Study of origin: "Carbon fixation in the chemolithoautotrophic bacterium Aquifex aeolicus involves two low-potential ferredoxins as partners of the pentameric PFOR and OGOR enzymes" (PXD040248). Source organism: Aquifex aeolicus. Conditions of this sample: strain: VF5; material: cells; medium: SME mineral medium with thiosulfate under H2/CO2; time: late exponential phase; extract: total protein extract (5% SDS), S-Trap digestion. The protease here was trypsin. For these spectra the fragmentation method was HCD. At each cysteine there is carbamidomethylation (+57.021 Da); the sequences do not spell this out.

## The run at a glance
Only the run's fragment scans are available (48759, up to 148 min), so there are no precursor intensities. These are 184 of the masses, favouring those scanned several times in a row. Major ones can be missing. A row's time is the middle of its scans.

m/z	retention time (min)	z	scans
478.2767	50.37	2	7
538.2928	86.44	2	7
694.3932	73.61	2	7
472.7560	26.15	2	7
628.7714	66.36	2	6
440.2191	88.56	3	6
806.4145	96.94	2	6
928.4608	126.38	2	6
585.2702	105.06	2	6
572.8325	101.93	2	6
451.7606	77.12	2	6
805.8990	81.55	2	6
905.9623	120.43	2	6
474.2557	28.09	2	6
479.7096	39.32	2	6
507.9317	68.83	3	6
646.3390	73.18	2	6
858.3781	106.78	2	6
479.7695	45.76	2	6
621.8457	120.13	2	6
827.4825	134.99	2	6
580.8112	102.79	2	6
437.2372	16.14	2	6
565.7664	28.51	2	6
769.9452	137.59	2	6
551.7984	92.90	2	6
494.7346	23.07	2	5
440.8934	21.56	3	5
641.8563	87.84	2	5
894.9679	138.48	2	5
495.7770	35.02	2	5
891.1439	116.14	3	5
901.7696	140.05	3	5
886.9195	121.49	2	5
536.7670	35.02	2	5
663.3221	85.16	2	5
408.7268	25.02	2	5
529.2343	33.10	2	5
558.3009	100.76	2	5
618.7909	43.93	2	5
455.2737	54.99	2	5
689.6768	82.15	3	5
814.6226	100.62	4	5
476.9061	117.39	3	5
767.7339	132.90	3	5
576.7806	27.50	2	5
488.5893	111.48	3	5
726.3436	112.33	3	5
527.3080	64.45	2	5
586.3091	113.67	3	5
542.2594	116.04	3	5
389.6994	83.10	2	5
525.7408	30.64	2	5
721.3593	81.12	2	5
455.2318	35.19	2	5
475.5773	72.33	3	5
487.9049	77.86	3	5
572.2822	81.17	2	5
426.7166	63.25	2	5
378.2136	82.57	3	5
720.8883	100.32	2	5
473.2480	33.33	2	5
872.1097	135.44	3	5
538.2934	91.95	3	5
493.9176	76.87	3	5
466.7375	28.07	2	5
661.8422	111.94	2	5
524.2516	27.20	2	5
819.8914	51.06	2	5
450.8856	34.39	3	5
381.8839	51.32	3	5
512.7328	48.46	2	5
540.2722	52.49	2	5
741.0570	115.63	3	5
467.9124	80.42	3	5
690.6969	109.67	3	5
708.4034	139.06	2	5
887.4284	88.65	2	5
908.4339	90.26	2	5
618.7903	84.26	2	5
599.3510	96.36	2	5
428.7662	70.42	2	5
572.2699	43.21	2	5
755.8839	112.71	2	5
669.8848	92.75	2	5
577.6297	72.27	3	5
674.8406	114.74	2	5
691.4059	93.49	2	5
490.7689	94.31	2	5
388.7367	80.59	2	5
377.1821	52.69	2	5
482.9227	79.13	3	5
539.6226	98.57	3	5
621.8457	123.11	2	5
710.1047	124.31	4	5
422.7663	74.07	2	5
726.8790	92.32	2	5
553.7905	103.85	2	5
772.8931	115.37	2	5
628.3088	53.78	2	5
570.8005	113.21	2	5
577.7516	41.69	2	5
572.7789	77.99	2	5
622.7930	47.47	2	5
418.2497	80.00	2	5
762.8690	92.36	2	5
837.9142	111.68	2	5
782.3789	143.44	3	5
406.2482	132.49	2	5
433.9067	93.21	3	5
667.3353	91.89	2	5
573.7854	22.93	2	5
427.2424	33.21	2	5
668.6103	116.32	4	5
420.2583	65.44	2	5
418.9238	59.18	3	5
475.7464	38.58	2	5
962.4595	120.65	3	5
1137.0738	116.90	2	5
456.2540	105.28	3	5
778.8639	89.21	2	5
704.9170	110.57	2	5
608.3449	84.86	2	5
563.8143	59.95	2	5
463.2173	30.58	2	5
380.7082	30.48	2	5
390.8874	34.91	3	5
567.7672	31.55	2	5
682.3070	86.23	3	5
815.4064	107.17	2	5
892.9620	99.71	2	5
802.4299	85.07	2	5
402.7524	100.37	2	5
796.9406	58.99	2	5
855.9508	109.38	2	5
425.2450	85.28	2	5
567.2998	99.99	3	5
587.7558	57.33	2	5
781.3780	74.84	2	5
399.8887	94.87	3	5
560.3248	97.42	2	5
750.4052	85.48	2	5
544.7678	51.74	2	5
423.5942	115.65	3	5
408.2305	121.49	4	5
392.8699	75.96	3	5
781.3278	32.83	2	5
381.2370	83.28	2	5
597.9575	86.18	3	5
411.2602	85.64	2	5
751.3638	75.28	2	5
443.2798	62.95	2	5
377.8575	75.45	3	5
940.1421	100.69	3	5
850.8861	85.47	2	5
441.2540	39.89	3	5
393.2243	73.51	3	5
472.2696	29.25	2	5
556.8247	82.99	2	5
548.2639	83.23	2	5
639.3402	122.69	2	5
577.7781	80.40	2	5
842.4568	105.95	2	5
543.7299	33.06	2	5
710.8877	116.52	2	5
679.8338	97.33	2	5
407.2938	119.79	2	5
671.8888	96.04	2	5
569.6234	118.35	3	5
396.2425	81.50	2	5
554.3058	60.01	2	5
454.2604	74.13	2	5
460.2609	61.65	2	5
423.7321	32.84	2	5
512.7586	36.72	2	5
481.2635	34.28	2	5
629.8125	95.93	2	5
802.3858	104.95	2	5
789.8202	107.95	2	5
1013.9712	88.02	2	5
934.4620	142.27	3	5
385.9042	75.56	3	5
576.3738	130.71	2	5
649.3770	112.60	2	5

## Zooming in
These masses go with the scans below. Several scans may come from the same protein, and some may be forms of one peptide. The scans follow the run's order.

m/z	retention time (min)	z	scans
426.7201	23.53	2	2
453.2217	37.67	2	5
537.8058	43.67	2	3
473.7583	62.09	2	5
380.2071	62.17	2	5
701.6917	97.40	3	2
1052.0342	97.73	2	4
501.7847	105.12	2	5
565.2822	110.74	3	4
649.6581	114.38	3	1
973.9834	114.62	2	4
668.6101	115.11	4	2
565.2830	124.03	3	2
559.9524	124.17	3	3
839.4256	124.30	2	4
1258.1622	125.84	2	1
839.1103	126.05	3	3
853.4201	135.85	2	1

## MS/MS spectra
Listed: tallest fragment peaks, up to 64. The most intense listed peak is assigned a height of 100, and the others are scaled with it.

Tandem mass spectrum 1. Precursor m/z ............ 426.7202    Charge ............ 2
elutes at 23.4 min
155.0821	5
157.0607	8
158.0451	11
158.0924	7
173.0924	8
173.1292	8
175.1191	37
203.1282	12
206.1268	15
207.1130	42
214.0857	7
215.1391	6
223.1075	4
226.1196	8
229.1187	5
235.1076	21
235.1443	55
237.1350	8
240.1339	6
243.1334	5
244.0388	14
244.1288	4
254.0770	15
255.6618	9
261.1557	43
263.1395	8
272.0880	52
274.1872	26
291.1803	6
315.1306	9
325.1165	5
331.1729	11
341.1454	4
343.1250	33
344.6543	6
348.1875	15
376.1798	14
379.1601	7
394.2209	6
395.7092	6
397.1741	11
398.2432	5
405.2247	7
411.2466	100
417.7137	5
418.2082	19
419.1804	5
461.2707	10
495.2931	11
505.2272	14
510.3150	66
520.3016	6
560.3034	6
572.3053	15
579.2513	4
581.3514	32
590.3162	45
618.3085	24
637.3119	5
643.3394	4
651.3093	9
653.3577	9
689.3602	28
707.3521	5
Peak annotations:
- 175.1191: y1 +R
- 274.1872: y2 +V
- 411.2466: y3 +H
- 510.3150: y4 +V
- 255.6618: y4++
- 581.3514: y5 +A
- 291.1803: y5++
- 158.0451: b1 +[+27.9949]-E
- 272.0880: b2 +N
- 343.1250: b3 +A
- 579.2513: b5 +VH
- 158.0924: y1-NH3
- 394.2209: y3-NH3
- 254.0770: b2-H2O
- 325.1165: b3-H2O
- 315.1306: a3
- 417.7137: p-H2O++
- 418.2082: p-NH3++
- 237.1350: int(VH)
Call: [+27.9949]-ENAVHVR, probability 0.75
Source protein: Small heat shock protein (Class I) (hspC, O67316), if the peptide is right

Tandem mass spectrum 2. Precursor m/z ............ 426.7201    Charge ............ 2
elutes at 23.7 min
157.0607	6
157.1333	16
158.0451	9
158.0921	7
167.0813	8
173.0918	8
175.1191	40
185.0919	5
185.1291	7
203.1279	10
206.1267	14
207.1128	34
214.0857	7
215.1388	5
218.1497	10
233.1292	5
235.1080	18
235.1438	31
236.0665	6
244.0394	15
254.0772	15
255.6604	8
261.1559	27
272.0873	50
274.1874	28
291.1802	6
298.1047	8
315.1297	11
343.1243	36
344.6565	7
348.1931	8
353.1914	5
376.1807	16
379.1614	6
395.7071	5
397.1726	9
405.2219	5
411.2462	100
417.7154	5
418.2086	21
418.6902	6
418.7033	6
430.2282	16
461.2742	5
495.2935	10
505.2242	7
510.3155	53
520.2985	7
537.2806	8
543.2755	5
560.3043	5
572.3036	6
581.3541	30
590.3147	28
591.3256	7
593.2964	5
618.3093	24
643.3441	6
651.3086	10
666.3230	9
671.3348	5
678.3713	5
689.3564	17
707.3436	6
Peak annotations:
- 175.1191: y1 +R
- 274.1874: y2 +V
- 411.2462: y3 +H
- 510.3155: y4 +V
- 255.6604: y4++
- 581.3541: y5 +A
- 291.1802: y5++
- 158.0451: b1 +[+27.9949]-E
- 272.0873: b2 +N
- 343.1243: b3 +A
- 158.0921: y1-NH3
- 678.3713: y6-NH3
- 254.0772: b2-H2O
- 315.1297: a3
- 417.7154: p-H2O++
- 418.2086: p-NH3++
Call: [+27.9949]-ENAVHVR, probability 0.90
Source protein: Small heat shock protein (Class I) (hspC, O67316)

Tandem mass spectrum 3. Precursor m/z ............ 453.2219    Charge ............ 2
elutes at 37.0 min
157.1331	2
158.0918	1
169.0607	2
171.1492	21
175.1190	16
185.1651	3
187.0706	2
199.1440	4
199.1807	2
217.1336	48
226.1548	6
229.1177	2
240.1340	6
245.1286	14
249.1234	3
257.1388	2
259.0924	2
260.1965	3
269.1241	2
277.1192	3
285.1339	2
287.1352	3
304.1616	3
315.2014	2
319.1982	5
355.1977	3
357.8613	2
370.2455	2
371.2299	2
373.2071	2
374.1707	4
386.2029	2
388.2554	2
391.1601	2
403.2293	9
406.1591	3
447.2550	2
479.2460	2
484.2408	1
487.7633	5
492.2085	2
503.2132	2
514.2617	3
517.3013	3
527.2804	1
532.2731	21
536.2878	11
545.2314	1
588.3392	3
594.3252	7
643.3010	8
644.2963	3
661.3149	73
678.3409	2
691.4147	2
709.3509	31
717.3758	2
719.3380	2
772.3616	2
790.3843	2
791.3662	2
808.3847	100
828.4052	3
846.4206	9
Peak annotations:
- 175.1190: y1 +R
- 304.1616: y2 +E
- 403.2293: y3 +V
- 532.2731: y4 +E
- 661.3149: y5 +E
- 808.3847: y6 +F
- 245.1286: b2 +PF
- 374.1707: b3 +E
- 503.2132: b4 +E
- 158.0918: y1-NH3
- 287.1352: y2-NH3
- 386.2029: y3-NH3
- 514.2617: y4-H2O
- 643.3010: y5-H2O
- 217.1336: a2
- 229.1177: int(EV)
- 249.1234: int(FE-CO)
- 259.0924: int(EE)
- 277.1192: int(FE)
- 406.1591: int(FEE)
Call: PFEEVER, probability 0.99
Source protein: Small heat shock protein (Class I) (hspC, O67316)

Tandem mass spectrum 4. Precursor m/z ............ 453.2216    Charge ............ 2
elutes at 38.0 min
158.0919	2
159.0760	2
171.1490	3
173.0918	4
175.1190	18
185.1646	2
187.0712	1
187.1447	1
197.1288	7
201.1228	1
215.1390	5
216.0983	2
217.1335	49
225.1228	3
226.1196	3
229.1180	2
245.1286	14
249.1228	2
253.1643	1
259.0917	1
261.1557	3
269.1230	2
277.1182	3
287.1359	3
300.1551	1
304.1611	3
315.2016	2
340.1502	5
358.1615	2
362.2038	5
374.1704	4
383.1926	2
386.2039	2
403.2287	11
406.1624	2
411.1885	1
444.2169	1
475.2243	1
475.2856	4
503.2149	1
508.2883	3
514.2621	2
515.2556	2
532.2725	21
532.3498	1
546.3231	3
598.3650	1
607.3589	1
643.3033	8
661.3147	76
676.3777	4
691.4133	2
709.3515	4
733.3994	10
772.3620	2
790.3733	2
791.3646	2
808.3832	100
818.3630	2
The same precursor as scan 3. Shared peaks include that scan's b3, b4, y1, y2, y3, y4, y5 and y6.
Peak annotations:
- 175.1190: y1 +R
- 304.1611: y2 +E
- 403.2287: y3 +V
- 532.2725: y4 +E
- 661.3147: y5 +E
- 808.3832: y6 +F
- 245.1286: b2 +PF
- 374.1704: b3 +E
- 503.2149: b4 +E
- 158.0919: y1-NH3
- 287.1359: y2-NH3
- 386.2039: y3-NH3
- 514.2621: y4-H2O
- 643.3033: y5-H2O
- 790.3733: y6-H2O
- 217.1335: a2
- 444.2169: p-H2O++
- 201.1228: int(EV-CO)
- 229.1180: int(EV)
- 249.1228: int(FE-CO)
- 259.0917: int(EE)
- 277.1182: int(FE)
- 340.1502: int(EEV-H2O)
- 358.1615: int(EEV)
- 406.1624: int(FEE)
Call: PFEEVER, probability 0.99
Source protein: Small heat shock protein (Class I) (hspC, O67316)

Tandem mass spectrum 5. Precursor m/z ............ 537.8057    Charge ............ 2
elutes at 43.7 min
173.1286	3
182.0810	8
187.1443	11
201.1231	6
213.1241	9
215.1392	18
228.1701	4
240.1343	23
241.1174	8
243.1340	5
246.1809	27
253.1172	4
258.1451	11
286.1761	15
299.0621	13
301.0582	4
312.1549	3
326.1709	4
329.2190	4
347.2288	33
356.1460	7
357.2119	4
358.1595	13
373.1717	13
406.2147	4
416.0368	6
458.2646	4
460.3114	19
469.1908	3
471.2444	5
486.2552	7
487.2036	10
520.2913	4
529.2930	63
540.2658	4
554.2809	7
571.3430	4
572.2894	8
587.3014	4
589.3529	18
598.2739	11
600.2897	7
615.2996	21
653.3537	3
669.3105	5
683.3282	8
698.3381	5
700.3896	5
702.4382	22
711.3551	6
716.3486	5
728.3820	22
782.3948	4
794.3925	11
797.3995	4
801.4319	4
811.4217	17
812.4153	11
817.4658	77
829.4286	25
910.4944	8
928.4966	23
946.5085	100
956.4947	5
Peak annotations:
- 246.1809: y2 +VK
- 347.2288: y3 +T
- 460.3114: y4 +I
- 589.3529: y5 +E
- 702.4382: y6 +I
- 817.4658: y7 +D
- 946.5085: y8 +E
- 258.1451: b2 +KE
- 373.1717: b3 +D
- 486.2552: b4 +I
- 615.2996: b5 +E
- 728.3820: b6 +I
- 829.4286: b7 +T
- 928.4966: b8 +V
- 228.1701: y2-H2O
- 329.2190: y3-H2O
- 571.3430: y5-H2O
- 286.1761: y5-H2O++
- 240.1343: b2-H2O
- 241.1174: b2-NH3
- 356.1460: b3-NH3
- 598.2739: b5-NH3
- 711.3551: b6-NH3
- 811.4217: b7-H2O
- 406.2147: b7-H2O++
- 910.4944: b8-H2O
- 587.3014: a5
- 700.3896: a6
- 801.4319: a7
- 529.2930: p-NH3++
- 173.1286: int(TV-CO)
- 187.1443: int(IT-CO)
- 201.1231: int(TV)
- 215.1392: int(IT)
- 243.1340: int(IE)
- 358.1595: int(EDI)
- 471.2444: int(DIEI)
- 487.2036: int(EDIE)
Call: KEDIEITVK, probability 0.99
Source protein: Small heat shock protein (Class I) (hspC, O67316)

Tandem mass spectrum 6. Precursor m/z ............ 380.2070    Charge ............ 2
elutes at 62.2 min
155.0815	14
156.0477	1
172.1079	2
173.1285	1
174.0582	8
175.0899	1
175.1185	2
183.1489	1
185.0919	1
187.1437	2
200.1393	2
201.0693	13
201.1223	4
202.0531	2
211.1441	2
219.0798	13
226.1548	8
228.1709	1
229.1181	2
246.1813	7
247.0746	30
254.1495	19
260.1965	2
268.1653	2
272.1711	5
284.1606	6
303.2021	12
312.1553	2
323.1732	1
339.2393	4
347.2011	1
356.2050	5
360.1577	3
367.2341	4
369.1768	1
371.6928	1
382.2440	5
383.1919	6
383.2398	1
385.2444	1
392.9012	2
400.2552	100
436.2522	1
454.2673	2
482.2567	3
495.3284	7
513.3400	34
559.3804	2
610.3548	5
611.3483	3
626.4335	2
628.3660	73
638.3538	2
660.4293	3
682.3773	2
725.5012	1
Peak annotations:
- 246.1813: y2 +VK
- 303.2021: y3 +G
- 400.2552: y4 +P
- 513.3400: y5 +L
- 628.3660: y6 +D
- 247.0746: b2 +MD
- 360.1577: b3 +L
- 228.1709: y2-H2O
- 382.2440: y4-H2O
- 610.3548: y6-H2O
- 219.0798: a2
- 371.6928: p-NH3++
- 155.0815: int(PG)
- 183.1489: int(LP-CO)
- 201.1223: int(DL-CO)
- 211.1441: int(LP)
- 229.1181: int(DL)
- 254.1495: int(PGV)
- 268.1653: int(LPG)
- 367.2341: int(LPGV)
- 383.1919: int(DLPG)
Call: MDLPGVK, probability 0.99
Source protein: Small heat shock protein (Class I) (hspC, O67316)

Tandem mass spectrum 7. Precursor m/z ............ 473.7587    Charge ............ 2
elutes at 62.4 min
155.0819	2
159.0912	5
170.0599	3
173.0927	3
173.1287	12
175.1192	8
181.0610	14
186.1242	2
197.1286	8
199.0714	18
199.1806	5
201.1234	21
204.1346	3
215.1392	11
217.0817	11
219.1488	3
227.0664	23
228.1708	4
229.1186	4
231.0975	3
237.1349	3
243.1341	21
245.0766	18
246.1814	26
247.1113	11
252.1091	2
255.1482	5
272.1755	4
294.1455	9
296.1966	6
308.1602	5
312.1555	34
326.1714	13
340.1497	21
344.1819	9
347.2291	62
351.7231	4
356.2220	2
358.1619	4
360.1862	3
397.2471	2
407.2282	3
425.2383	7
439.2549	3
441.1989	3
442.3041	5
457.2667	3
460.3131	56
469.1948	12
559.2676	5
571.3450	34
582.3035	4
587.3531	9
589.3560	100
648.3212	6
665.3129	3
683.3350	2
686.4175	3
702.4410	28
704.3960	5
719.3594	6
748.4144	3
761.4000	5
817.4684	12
Relative to scan 5, the neutral mass is about 128.09 Da lighter. The peaks in common include scan 5's y2, y3, y4, y5, y6 and y7. Moved by the same mass: that scan's b3 to 245.0766 (b2 here), b4 to 358.1619 (b3 here).
Peak annotations:
- 246.1814: y2 +VK
- 347.2291: y3 +T
- 460.3131: y4 +I
- 589.3560: y5 +E
- 702.4410: y6 +I
- 351.7231: y6++
- 817.4684: y7 +D
- 245.0766: b2 +ED
- 358.1619: b3 +I
- 228.1708: y2-H2O
- 442.3041: y4-H2O
- 571.3450: y5-H2O
- 227.0664: b2-H2O
- 340.1497: b3-H2O
- 469.1948: b4-H2O
- 217.0817: a2
- 173.1287: int(TV-CO)
- 197.1286: int(IT-H2O)
- 201.1234: int(TV)
- 215.1392: int(IT)
- 229.1186: int(DI)
- 243.1341: int(IE)
- 326.1714: int(EIT-H2O)
- 344.1819: int(EIT)
- 457.2667: int(IEIT)
Call: EDIEITVK, probability 0.99
Source protein: Small heat shock protein (Class I) (hspC, O67316)

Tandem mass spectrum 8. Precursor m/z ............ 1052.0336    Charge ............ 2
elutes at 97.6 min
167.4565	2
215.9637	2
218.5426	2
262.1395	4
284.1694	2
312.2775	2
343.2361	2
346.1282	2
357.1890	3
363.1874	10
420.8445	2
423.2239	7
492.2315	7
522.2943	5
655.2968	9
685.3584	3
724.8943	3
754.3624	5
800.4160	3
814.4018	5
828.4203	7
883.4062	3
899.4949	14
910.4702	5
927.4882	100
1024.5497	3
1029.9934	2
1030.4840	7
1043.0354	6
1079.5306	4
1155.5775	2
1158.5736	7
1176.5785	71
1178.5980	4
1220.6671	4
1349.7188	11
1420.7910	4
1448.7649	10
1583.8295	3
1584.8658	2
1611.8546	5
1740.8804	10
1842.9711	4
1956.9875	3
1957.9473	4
Peak annotations:
- 262.1395: y2 +DK
- 363.1874: y3 +T
- 492.2315: y4 +E
- 655.2968: y5 +Y
- 754.3624: y6 +V
- 883.4062: y7 +E
- 1079.5306: y9 +PV
- 1176.5785: y10 +P
- 357.1890: b3 +RAE
- 828.4203: b7
- 927.4882: b8 +V
- 1024.5497: b9 +P
- 1220.6671: b11 +PV
- 1349.7188: b12 +E
- 1448.7649: b13 +V
- 724.8943: b13++
- 1611.8546: b14 +Y
- 1740.8804: b15 +E
- 1956.9875: b17 +TD
- 1158.5736: y10-H2O
- 910.4702: b8-NH3
- 899.4949: a8
- 1420.7910: a13
- 1043.0354: p-H2O++
- 346.1282: int(ETD)
- 423.2239: int(PPVE)
- 522.2943: int(PPVEV)
- 685.3584: int(PPVEVY)
Call: RAEQETLVPPVEVYETDK, probability 0.99
Source protein: Small heat shock protein (Class I) (hspC, O67316)

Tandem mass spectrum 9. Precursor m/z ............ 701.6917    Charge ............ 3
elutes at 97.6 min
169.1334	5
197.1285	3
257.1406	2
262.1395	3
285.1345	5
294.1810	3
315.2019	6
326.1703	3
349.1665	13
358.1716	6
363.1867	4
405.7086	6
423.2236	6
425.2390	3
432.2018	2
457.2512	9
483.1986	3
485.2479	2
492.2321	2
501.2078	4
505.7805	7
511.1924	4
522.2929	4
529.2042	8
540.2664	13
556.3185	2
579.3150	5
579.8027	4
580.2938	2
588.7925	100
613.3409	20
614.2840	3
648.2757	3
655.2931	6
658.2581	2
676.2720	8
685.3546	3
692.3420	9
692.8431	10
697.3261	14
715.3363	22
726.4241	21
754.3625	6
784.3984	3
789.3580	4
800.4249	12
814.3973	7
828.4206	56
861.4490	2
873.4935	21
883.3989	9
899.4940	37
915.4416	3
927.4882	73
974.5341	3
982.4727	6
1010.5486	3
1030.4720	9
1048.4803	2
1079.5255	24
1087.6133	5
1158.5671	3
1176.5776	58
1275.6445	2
The same neutral mass as scan 8, at another charge and at about the same time. Shared peaks include that scan's y2, y3, y4, y5, y6, y7, y9 and y10.
Peak annotations:
- 262.1395: y2 +DK
- 363.1867: y3 +T
- 492.2321: y4 +E
- 655.2931: y5 +Y
- 754.3625: y6 +V
- 883.3989: y7 +E
- 982.4727: y8 +V
- 1079.5255: y9 +P
- 540.2664: y9++
- 1176.5776: y10 +P
- 588.7925: y10++
- 1275.6445: y11 +V
- 485.2479: b4
- 614.2840: b5 +E
- 715.3363: b6 +T
- 358.1716: b6++
- 828.4206: b7 +L
- 927.4882: b8 +V
- 1158.5671: y10-H2O
- 697.3261: b6-H2O
- 349.1665: b6-H2O++
- 405.7086: b7-H2O++
- 800.4249: a7
- 899.4940: a8
- 169.1334: int(VP-CO)
- 197.1285: int(VP)
- 294.1810: int(VPP)
- 326.1703: int(PVE)
- 423.2236: int(PPVE)
- 425.2390: int(PVEV)
- 522.2929: int(PPVEV)
- 685.3546: int(PPVEVY)
Call: RAEQETLVPPVEVYETDK, probability 0.99
Source protein: Small heat shock protein (Class I) (hspC, O67316)
Probably mixed in: EDFHFIGVGPAGR, 2+, precursor 701.35. Ions: y5 457.2512, b4 529.2042, y6 556.3185, y7 613.3409, b5 676.2720, y8 726.4241, b6 789.3580, y9 873.4935, y10 1010.5486

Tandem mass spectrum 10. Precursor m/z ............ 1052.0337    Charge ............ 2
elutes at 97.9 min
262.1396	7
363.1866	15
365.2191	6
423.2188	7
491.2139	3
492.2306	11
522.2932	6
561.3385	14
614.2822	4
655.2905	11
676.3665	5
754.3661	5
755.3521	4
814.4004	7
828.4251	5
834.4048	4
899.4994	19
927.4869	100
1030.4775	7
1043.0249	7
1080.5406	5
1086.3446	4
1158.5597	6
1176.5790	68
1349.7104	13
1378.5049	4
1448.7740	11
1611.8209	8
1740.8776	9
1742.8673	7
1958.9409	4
Same precursor as scan 8 and at about the same time. Recurring here: scan 8's b14, b15, y2, y3, y4, y5, y6 and y10.
Peak annotations:
- 262.1396: y2 +DK
- 363.1866: y3 +T
- 492.2306: y4 +E
- 655.2905: y5 +Y
- 754.3661: y6 +V
- 1176.5790: y10
- 614.2822: b5
- 828.4251: b7 +TL
- 927.4869: b8 +V
- 1349.7104: b12
- 1448.7740: b13 +V
- 1611.8209: b14 +Y
- 1740.8776: b15 +E
- 1158.5597: y10-H2O
- 899.4994: a8
- 1043.0249: p-H2O++
- 522.2932: int(PPVEV)
Call: RAEQETLVPPVEVYETDK, probability 0.90
Source protein: Small heat shock protein (Class I) (hspC, O67316)

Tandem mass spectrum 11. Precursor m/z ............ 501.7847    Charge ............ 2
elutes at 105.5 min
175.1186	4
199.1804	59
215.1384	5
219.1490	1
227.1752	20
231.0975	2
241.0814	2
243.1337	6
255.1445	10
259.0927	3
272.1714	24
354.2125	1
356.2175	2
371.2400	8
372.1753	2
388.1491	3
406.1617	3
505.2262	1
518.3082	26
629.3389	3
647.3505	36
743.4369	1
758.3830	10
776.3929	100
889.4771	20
Peak annotations:
- 175.1186: y1 +R
- 272.1714: y2 +P
- 371.2400: y3 +V
- 518.3082: y4 +F
- 647.3505: y5 +E
- 776.3929: y6 +E
- 889.4771: y7 +L
- 227.1752: b2 +LL
- 356.2175: b3 +E
- 255.1445: y2-NH3
- 354.2125: y3-NH3
- 629.3389: y5-H2O
- 758.3830: y6-H2O
- 199.1804: a2
- 215.1384: int(LE-CO)
- 231.0975: int(EE-CO)
- 241.0814: int(EE-H2O)
- 243.1337: int(LE)
- 259.0927: int(EE)
- 372.1753: int(LEE)
- 388.1491: int(EEF-H2O)
- 406.1617: int(EEF)
- 505.2262: int(EEFV)
Call: LLEEFVPR, probability 0.99
Source protein: Small heat shock protein (Class I) (hspC, O67316)

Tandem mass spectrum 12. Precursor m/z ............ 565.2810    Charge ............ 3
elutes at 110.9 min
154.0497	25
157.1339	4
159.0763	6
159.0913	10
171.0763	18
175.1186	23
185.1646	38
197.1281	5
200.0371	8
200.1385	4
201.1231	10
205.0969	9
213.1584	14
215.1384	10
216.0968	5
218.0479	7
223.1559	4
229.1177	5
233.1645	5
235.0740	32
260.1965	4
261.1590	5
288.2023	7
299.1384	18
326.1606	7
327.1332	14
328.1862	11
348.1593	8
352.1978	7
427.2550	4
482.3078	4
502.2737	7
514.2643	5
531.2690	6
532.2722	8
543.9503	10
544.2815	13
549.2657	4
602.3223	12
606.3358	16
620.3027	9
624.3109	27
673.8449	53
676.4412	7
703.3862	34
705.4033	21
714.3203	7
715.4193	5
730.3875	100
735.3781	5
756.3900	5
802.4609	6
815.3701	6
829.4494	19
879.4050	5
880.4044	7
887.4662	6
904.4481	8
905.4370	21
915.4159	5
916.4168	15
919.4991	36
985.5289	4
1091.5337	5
Peak annotations:
- 175.1186: y1 +R
- 532.2722: y4 +EVE
- 905.4370: y7 +PFE
- 531.2690: y8++ +R
- 624.3109: y9++ +W
- 673.8449: y10++ +V
- 730.3875: y11++ +I
- 235.0740: b2 +SM[+15.9949]
- 348.1593: b3 +I
- 514.2643: y4-H2O
- 171.0763: b2-CH4SO
- 543.9503: p-CH4SO+++
- 159.0913: immonium W
- 544.2815: p-CH4SO+++ isotope
Call: SM[+15.9949]IVWRPFEEVER, probability 0.99
Source protein: Small heat shock protein (Class I) (hspC, O67316)

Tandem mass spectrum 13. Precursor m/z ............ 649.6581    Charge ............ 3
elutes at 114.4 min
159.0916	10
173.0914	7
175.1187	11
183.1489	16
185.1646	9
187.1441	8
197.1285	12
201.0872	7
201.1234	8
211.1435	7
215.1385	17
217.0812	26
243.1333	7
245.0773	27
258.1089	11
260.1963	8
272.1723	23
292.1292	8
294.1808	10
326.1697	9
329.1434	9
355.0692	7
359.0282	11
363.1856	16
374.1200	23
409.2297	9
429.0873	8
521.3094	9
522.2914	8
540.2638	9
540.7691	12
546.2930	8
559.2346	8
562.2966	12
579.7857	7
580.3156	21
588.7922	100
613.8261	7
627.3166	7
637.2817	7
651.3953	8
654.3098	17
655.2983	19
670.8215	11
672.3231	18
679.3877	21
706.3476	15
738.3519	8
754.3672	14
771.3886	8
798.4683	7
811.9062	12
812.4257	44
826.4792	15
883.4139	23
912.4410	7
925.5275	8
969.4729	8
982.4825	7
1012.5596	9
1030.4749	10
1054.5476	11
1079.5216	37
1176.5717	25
Compared with scan 8, this peptide measures about 156.10 Da lighter. Recurring here: that scan's y3, y5, y6, y7, y9 and y10. Shifted by that mass: scan 8's b3 to 201.0872 (b2 here), b7 to 672.3231 (b6 here), b8 to 771.3886 (b7 here).
Peak annotations:
- 363.1856: y3 +TDK
- 655.2983: y5 +YE
- 754.3672: y6 +V
- 883.4139: y7 +E
- 982.4825: y8 +V
- 1079.5216: y9 +P
- 540.2638: y9++
- 1176.5717: y10 +P
- 588.7922: y10++
- 201.0872: b2 +AE
- 329.1434: b3 +Q
- 559.2346: b5 +ET
- 672.3231: b6 +L
- 771.3886: b7 +V
- 637.2817: y5-H2O
- 579.7857: y10-H2O++
- 654.3098: b6-H2O
- 173.0914: a2
- 294.1808: int(VPP)
- 326.1697: int(PVE)
- 522.2914: int(PPVEV)
- 540.7691: y9++ isotope
Call: AEQETLVPPVEVYETDK, probability 0.99
Source protein: Small heat shock protein (Class I) (hspC, O67316)

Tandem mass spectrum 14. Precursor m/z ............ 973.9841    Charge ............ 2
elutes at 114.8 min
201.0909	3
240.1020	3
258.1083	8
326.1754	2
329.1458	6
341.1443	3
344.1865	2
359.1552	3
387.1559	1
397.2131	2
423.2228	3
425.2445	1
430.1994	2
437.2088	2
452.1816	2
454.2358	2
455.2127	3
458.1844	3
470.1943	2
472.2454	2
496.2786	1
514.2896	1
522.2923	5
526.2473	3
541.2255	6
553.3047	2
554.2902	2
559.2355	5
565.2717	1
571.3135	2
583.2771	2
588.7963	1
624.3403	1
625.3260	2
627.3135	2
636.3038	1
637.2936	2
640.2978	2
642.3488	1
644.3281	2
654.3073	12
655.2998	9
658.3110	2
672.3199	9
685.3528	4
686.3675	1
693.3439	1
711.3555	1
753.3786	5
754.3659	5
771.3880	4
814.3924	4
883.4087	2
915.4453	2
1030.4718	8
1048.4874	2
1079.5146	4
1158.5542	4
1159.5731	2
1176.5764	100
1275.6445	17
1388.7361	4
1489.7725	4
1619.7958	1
The same neutral mass as scan 13, at another charge and at about the same time. Shared peaks include scan 13's b6, b7, y5, y6, y7, y9, y10 and y10++.
Peak annotations:
- 655.2998: y5
- 754.3659: y6 +V
- 883.4087: y7 +E
- 1079.5146: y9 +PV
- 1176.5764: y10 +P
- 588.7963: y10++
- 1275.6445: y11 +V
- 1388.7361: y12 +L
- 1489.7725: y13 +T
- 201.0909: b2 +AE
- 329.1458: b3 +Q
- 458.1844: b4 +E
- 559.2355: b5 +T
- 672.3199: b6 +L
- 771.3880: b7 +V
- 637.2936: y5-H2O
- 1158.5542: y10-H2O
- 1159.5731: y10-NH3
- 686.3675: y12-NH3++
- 541.2255: b5-H2O
- 654.3073: b6-H2O
- 753.3786: b7-H2O
- 644.3281: a6
- 258.1083: int(EQ)
- 341.1443: int(QET-H2O)
- 359.1552: int(QET)
- 423.2228: int(PPVE)
- 522.2923: int(PPVEV)
- 685.3528: int(PPVEVY)
Call: AEQETLVPPVEVYETDK, probability 0.99
Source protein: Small heat shock protein (Class I) (hspC, O67316)

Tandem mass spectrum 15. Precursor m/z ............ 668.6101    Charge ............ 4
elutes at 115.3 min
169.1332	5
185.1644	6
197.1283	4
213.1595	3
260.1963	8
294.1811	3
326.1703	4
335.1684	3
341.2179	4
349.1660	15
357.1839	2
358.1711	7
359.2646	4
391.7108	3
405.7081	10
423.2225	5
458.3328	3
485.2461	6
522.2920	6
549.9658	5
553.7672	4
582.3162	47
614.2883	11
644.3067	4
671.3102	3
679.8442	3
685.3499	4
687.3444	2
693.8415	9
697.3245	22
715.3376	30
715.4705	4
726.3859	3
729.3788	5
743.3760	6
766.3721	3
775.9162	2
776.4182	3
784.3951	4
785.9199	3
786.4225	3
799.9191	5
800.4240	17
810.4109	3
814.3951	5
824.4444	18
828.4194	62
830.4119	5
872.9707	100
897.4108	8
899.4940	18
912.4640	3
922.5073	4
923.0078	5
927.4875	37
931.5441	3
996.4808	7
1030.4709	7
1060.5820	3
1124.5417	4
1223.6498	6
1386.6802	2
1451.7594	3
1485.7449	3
Compared with scan 9, this peptide measures about 568.36 Da heavier. Recurring here: scan 9's b4, b5, b6, b6++, b7 and b8. Shifted by that mass, divided by the ion's charge: that scan's y3 to 931.5441 (y8 here), y4 to 1060.5820 (y9 here), y5 to 1223.6498 (y10 here), y7 to 1451.7594 (y12 here), y9++ to 824.4444 (y14++ here).
Peak annotations:
- 260.1963: y2 +IK
- 359.2646: y3 +V
- 458.3328: y4 +V
- 715.4705: y6 +KE
- 931.5441: y8 +TD
- 1060.5820: y9 +E
- 1223.6498: y10 +Y
- 1451.7594: y12 +EV
- 726.3859: y12++
- 775.9162: y13++ +V
- 824.4444: y14++ +P
- 549.9658: y14+++
- 872.9707: y15++ +P
- 582.3162: y15+++
- 922.5073: y16++ +V
- 357.1839: b3 +RAE
- 485.2461: b4 +Q
- 614.2883: b5 +E
- 715.3376: b6 +T
- 358.1711: b6++
- 828.4194: b7 +L
- 927.4875: b8 +V
- 697.3245: b6-H2O
- 349.1660: b6-H2O++
- 810.4109: b7-H2O
- 405.7081: b7-H2O++
- 912.4640: b16-H2O++
- 687.3444: a6
- 800.4240: a7
- 899.4940: a8
- 169.1332: int(VP-CO)
- 185.1644: int(LV-CO)
- 197.1283: int(VP)
- 213.1595: int(LV)
- 294.1811: int(VPP)
- 326.1703: int(PVE)
- 423.2225: int(PPVE)
- 522.2920: int(PPVEV)
- 685.3499: int(PPVEVY)
- 776.4182: y13++ isotope
- 923.0078: y16++ isotope
Call: RAEQETLVPPVEVYETDKEVVIK, probability 0.99
Source protein: Small heat shock protein (Class I) (hspC, O67316)

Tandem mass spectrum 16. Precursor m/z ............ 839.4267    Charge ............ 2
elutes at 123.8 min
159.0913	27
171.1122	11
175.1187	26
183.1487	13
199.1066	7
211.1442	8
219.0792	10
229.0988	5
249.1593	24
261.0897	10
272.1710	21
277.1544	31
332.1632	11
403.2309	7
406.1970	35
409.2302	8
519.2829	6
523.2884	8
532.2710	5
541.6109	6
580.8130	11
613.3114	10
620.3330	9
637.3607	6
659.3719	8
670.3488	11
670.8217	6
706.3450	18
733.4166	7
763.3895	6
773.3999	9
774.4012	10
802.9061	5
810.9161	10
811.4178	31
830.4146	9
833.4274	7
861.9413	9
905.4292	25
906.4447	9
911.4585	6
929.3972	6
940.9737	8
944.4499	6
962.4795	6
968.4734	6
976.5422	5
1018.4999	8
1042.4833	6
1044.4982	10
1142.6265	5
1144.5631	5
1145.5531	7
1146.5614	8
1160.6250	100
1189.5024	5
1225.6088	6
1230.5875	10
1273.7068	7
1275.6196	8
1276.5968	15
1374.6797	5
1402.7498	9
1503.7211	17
Compared with scan 12, this peptide measures about 15.98 Da lighter. Shared peaks include scan 12's y1, y4 and y7.
Peak annotations:
- 175.1187: y1 +R
- 403.2309: y3 +VE
- 532.2710: y4 +E
- 905.4292: y7 +PFE
- 219.0792: b2 +SM
- 332.1632: b3 +I
- 773.3999: b6 +VWR
- 1146.5614: b9 +PFE
- 1275.6196: b10 +E
- 1374.6797: b11 +V
- 1503.7211: b12 +E
- 1044.4982: y8-NH3
- 1230.5875: y9-NH3
- 830.4146: p-H2O++
- 159.0913: immonium W
Call: SMIVWRPFEEVER, probability 0.99
Source protein: Small heat shock protein (Class I) (hspC, O67316)
Probably mixed in: LYELPSGSVIGTSSLR, 2+, precursor 839.95. Ions: b2 277.1544, b3 406.1970, b4 519.2829, y6 620.3330, y7 733.4166, y10 976.5422, y12 1160.6250, y13 1273.7068, y14 1402.7498

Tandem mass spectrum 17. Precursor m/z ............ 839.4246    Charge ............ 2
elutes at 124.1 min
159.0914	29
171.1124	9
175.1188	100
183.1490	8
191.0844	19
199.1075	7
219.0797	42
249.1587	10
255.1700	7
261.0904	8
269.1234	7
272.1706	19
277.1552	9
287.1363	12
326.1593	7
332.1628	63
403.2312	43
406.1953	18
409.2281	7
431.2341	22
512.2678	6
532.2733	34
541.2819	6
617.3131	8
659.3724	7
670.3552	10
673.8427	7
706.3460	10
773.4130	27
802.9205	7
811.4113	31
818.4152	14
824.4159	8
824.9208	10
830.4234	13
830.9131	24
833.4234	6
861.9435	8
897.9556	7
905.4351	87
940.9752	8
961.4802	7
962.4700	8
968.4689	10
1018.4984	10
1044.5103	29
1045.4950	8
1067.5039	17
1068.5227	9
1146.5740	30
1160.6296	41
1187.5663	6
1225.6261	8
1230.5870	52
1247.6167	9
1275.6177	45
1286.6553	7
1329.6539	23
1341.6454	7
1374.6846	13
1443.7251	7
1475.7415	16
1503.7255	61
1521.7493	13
Same precursor as scan 16 and at about the same time. Shared peaks include scan 16's b9, b10, b11, b12, y1, y3, y4 and y7.
Peak annotations:
- 175.1188: y1 +R
- 403.2312: y3 +VE
- 532.2733: y4 +E
- 905.4351: y7 +PFE
- 1247.6167: y9 +WR
- 673.8427: y10++ +V
- 219.0797: b2 +SM
- 332.1628: b3 +I
- 431.2341: b4 +V
- 617.3131: b5 +W
- 773.4130: b6 +R
- 1146.5740: b9 +PFE
- 1275.6177: b10 +E
- 1374.6846: b11 +V
- 1503.7255: b12 +E
- 287.1363: y2-NH3
- 1044.5103: y8-NH3
- 1230.5870: y9-NH3
- 1329.6539: y10-NH3
- 191.0844: a2
- 1475.7415: a12
- 830.4234: p-H2O++
- 830.9131: p-NH3++
- 159.0914: immonium W
Call: SMIVWRPFEEVER, probability 0.99
Source protein: Small heat shock protein (Class I) (hspC, O67316)

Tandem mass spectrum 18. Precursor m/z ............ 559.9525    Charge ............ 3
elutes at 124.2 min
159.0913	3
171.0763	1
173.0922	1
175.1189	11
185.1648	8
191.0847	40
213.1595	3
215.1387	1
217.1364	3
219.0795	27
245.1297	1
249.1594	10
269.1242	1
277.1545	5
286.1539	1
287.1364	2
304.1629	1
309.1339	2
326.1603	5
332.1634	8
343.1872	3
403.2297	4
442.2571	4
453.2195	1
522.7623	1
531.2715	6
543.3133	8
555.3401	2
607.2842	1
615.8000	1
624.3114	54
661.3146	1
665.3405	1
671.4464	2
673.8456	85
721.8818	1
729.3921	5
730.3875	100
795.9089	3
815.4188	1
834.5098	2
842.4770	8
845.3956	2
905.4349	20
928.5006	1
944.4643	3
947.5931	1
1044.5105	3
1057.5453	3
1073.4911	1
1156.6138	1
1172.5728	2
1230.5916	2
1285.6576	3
The same neutral mass as scan 17, in a different charge state and at about the same time. The peaks in common include that scan's b2, b3, y1, y3, y7 and y10++.
Peak annotations:
- 175.1189: y1 +R
- 304.1629: y2 +E
- 403.2297: y3 +V
- 661.3146: y5 +EE
- 905.4349: y7 +PF
- 453.2195: y7++
- 531.2715: y8++ +R
- 624.3114: y9++ +W
- 673.8456: y10++ +V
- 730.3875: y11++ +I
- 795.9089: y12++ +M
- 219.0795: b2 +SM
- 332.1634: b3 +I
- 286.1539: y2-H2O
- 287.1364: y2-NH3
- 1044.5105: y8-NH3
- 522.7623: y8-NH3++
- 1230.5916: y9-NH3
- 615.8000: y9-NH3++
- 191.0847: a2
- 185.1648: int(IV-CO)
- 213.1595: int(IV)
- 217.1364: int(MI-CO)
- 245.1297: int(MI)
- 343.1872: int(WR)
- 442.2571: int(VWR)
- 555.3401: int(IVWR)
- 159.0913: immonium W
Call: SMIVWRPFEEVER, probability 0.99
Source protein: Small heat shock protein (Class I) (hspC, O67316)

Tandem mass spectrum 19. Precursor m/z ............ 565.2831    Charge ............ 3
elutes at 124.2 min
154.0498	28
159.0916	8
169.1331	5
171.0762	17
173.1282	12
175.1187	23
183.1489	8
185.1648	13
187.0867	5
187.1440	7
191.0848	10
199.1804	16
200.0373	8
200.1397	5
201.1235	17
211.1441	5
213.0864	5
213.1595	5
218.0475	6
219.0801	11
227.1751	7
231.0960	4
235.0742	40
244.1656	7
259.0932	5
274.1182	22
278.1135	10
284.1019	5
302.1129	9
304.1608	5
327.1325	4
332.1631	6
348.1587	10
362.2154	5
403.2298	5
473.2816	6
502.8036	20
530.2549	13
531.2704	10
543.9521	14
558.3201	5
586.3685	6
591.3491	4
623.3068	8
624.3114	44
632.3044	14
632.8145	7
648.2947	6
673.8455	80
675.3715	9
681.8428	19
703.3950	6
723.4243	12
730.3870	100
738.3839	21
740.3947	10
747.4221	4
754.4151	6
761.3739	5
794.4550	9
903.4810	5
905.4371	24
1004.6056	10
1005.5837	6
Same precursor as scan 12, but 13 min later. The peaks in common include scan 12's b2, b3, y1, y7, y8++, y9++, y10++ and y11++.
Peak annotations:
- 175.1187: y1 +R
- 304.1608: y2 +E
- 403.2298: y3 +V
- 905.4371: y7
- 531.2704: y8++ +R
- 624.3114: y9++ +W
- 673.8455: y10++ +V
- 730.3870: y11++ +I
- 235.0742: b2 +SM[+15.9949]
- 348.1587: b3 +I
- 171.0762: b2-CH4SO
- 543.9521: p-CH4SO+++
- 185.1648: int(IV-CO)
- 213.1595: int(IV)
- 231.0960: int(EE-CO)
- 259.0932: int(EE)
- 159.0916: immonium W
Call: SM[+15.9949]IVWRPFEEVER, probability 0.99
Source protein: Small heat shock protein (Class I) (hspC, O67316)

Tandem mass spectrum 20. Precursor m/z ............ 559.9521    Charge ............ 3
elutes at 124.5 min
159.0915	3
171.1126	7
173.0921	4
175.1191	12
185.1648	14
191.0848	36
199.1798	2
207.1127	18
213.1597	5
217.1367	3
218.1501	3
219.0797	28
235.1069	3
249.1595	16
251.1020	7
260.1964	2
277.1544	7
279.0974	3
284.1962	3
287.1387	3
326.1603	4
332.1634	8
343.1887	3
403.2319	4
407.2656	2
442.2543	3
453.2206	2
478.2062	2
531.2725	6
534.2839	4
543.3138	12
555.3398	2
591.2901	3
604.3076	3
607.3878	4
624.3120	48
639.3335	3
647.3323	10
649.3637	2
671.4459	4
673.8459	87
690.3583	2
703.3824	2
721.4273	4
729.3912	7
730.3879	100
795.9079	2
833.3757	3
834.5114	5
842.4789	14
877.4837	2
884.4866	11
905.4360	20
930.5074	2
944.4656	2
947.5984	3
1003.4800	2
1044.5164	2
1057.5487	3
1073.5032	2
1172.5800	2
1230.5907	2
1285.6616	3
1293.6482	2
The same neutral mass as scan 17, at another charge and at about the same time. Shared peaks include that scan's b2, b3, y1, y3, y7 and y10++.
Peak annotations:
- 175.1191: y1 +R
- 403.2319: y3 +VE
- 905.4360: y7
- 453.2206: y7++
- 531.2725: y8++ +R
- 624.3120: y9++ +W
- 673.8459: y10++ +V
- 730.3879: y11++ +I
- 795.9079: y12++ +M
- 219.0797: b2 +SM
- 332.1634: b3 +I
- 1044.5164: y8-NH3
- 1230.5907: y9-NH3
- 191.0848: a2
- 185.1648: int(IV-CO)
- 213.1597: int(IV)
- 343.1887: int(WR)
- 442.2543: int(VWR)
- 555.3398: int(IVWR)
- 159.0915: immonium W
Call: SMIVWRPFEEVER, probability 0.99
Source protein: Small heat shock protein (Class I) (hspC, O67316)

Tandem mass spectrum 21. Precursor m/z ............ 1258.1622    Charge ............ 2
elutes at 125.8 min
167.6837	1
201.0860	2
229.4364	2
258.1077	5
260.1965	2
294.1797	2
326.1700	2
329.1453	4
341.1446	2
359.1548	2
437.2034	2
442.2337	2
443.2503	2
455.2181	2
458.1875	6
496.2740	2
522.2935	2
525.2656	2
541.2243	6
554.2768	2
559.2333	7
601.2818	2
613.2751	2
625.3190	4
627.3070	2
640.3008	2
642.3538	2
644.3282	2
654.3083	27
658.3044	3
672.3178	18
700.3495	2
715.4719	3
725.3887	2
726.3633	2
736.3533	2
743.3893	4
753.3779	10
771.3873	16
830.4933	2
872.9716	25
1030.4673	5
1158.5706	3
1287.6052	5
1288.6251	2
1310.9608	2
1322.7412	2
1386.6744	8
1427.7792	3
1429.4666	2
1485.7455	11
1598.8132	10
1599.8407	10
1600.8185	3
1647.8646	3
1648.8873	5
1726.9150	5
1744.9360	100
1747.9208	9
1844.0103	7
Relative to scan 15, this peptide measures about 156.10 Da lighter. Recurring here: that scan's y2, y6 and y15++. Moved by the same mass: scan 15's b3 to 201.0860 (b2 here), b4 to 329.1453 (b3 here), b5 to 458.1875 (b4 here), b6 to 559.2333 (b5 here), b7 to 672.3178 (b6 here).
Peak annotations:
- 260.1965: y2 +IK
- 715.4719: y6
- 830.4933: y7 +D
- 1647.8646: y14
- 1744.9360: y15 +P
- 872.9716: y15++
- 1844.0103: y16 +V
- 201.0860: b2 +AE
- 329.1453: b3 +Q
- 458.1875: b4 +E
- 559.2333: b5 +T
- 672.3178: b6 +L
- 771.3873: b7 +V
- 1726.9150: y15-H2O
- 541.2243: b5-H2O
- 654.3083: b6-H2O
- 753.3779: b7-H2O
- 644.3282: a6
- 743.3893: a7
- 258.1077: int(EQ)
- 294.1797: int(VPP)
- 326.1700: int(PVE)
- 341.1446: int(QET-H2O)
- 359.1548: int(QET)
- 443.2503: int(ETLV)
- 522.2935: int(PPVEV)
Call: AEQETLVPPVEVYETDKEVVIK, probability 0.99
Source protein: Small heat shock protein (Class I) (hspC, O67316)

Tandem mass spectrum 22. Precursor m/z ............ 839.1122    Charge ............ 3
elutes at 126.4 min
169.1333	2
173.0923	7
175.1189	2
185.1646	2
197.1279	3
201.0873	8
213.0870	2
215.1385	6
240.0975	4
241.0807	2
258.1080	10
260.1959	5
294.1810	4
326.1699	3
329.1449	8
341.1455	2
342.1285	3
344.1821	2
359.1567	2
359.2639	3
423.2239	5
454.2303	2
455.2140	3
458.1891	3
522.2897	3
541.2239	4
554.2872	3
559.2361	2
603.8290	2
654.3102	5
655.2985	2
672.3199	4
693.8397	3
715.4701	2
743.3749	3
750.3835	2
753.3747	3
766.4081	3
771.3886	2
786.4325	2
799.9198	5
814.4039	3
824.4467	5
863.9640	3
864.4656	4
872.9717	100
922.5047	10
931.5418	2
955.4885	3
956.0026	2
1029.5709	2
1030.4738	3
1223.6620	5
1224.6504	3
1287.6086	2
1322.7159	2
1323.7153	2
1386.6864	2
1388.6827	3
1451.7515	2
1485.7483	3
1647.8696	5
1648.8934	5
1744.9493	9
Same neutral mass as scan 21, in a different charge state. The peaks in common include scan 21's b5, b6, b7, y2, y6, y14, y15 and y15++.
Peak annotations:
- 260.1959: y2 +IK
- 359.2639: y3 +V
- 715.4701: y6 +KEV
- 931.5418: y8 +TD
- 1223.6620: y10 +YE
- 1322.7159: y11 +V
- 1451.7515: y12 +E
- 1647.8696: y14 +PV
- 824.4467: y14++
- 1744.9493: y15 +P
- 872.9717: y15++
- 922.5047: y16++ +V
- 1029.5709: y18++ +TL
- 201.0873: b2 +AE
- 329.1449: b3 +Q
- 458.1891: b4 +E
- 559.2361: b5 +T
- 672.3199: b6 +L
- 771.3886: b7 +V
- 522.2897: y9-NH3++
- 863.9640: y15-H2O++
- 864.4656: y15-NH3++
- 541.2239: b5-H2O
- 654.3102: b6-H2O
- 655.2985: b6-NH3
- 753.3747: b7-H2O
- 173.0923: a2
- 169.1333: int(VP-CO)
- 197.1279: int(VP)
- 215.1385: int(TL)
- 240.0975: int(EQ-H2O)
- 258.1080: int(EQ)
- 294.1810: int(VPP)
- 326.1699: int(PVE)
- 341.1455: int(QET-H2O)
- 344.1821: int(ETL)
- 359.1567: int(QET)
- 423.2239: int(PPVE)
- 1323.7153: y11 isotope
Call: AEQETLVPPVEVYETDKEVVIK, probability 0.99
Source protein: Small heat shock protein (Class I) (hspC, O67316)

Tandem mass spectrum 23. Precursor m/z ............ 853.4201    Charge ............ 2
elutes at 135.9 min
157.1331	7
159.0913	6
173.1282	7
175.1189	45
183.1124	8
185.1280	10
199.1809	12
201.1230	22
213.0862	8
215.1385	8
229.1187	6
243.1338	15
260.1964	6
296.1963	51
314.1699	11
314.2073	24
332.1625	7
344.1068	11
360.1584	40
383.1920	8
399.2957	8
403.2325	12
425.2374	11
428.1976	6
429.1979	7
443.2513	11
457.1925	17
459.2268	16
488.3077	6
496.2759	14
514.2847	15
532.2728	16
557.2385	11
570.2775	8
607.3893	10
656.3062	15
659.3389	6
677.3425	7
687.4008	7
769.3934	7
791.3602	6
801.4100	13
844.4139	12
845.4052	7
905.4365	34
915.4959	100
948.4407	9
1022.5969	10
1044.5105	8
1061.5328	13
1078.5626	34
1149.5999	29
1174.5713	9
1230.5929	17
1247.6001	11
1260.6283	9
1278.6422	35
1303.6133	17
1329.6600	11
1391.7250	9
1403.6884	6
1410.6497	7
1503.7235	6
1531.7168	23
Relative to scan 16, this peptide measures about 27.99 Da heavier. Shared peaks include scan 16's y1, y3, y4 and y7. Shifted by that mass: that scan's b3 to 360.1584, b9 to 1174.5713, b10 to 1303.6133, b12 to 1531.7168.
Peak annotations:
- 175.1189: y1 +R
- 403.2325: y3 +VE
- 532.2728: y4 +E
- 905.4365: y7 +PFE
- 1061.5328: y8 +R
- 360.1584: b3 +[+27.9949]-SMI
- 459.2268: b4 +V
- 801.4100: b6 +WR
- 1174.5713: b9 +PFE
- 1303.6133: b10 +E
- 1531.7168: b12 +VE
- 791.3602: y6-NH3
- 1044.5105: y8-NH3
- 1230.5929: y9-NH3
- 1329.6600: y10-NH3
- 332.1625: a3
- 1503.7235: a12
- 844.4139: p-H2O++
- 159.0913: immonium W
Call: [+27.9949]-SMIVWRPFEEVER, probability 0.85
Source protein: Small heat shock protein (Class I) (hspC, O67316)

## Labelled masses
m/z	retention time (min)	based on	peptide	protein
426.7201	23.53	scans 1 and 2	[+27.9949]-ENAVHVR	hspC
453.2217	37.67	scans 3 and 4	PFEEVER	hspC
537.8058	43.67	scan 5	KEDIEITVK	hspC
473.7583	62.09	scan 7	EDIEITVK	hspC
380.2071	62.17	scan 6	MDLPGVK	hspC
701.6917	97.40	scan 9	RAEQETLVPPVEVYETDK	hspC
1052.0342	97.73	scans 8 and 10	RAEQETLVPPVEVYETDK	hspC
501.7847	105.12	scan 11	LLEEFVPR	hspC
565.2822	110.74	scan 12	SM[+15.9949]IVWRPFEEVER	hspC
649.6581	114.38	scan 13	AEQETLVPPVEVYETDK	hspC
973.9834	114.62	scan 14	AEQETLVPPVEVYETDK	hspC
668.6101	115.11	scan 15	RAEQETLVPPVEVYETDKEVVIK	hspC
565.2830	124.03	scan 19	SM[+15.9949]IVWRPFEEVER	hspC
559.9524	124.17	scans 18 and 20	SMIVWRPFEEVER	hspC
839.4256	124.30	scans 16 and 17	SMIVWRPFEEVER	hspC
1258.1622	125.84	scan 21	AEQETLVPPVEVYETDKEVVIK	hspC
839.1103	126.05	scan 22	AEQETLVPPVEVYETDKEVVIK	hspC
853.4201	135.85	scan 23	[+27.9949]-SMIVWRPFEEVER	hspC

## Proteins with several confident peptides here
- Scans 2, 3, 4, 5, 6, 7, 8, 9, 10, 11, 12, 13, 14, 15, 16, 17, 18, 19, 20, 21, 22 and 23: 11 peptides of Small heat shock protein (Class I) (hspC, O67316). These scans cover residues 5-17 and 25-78 of its 144 residues. Scan 1 may belong here too.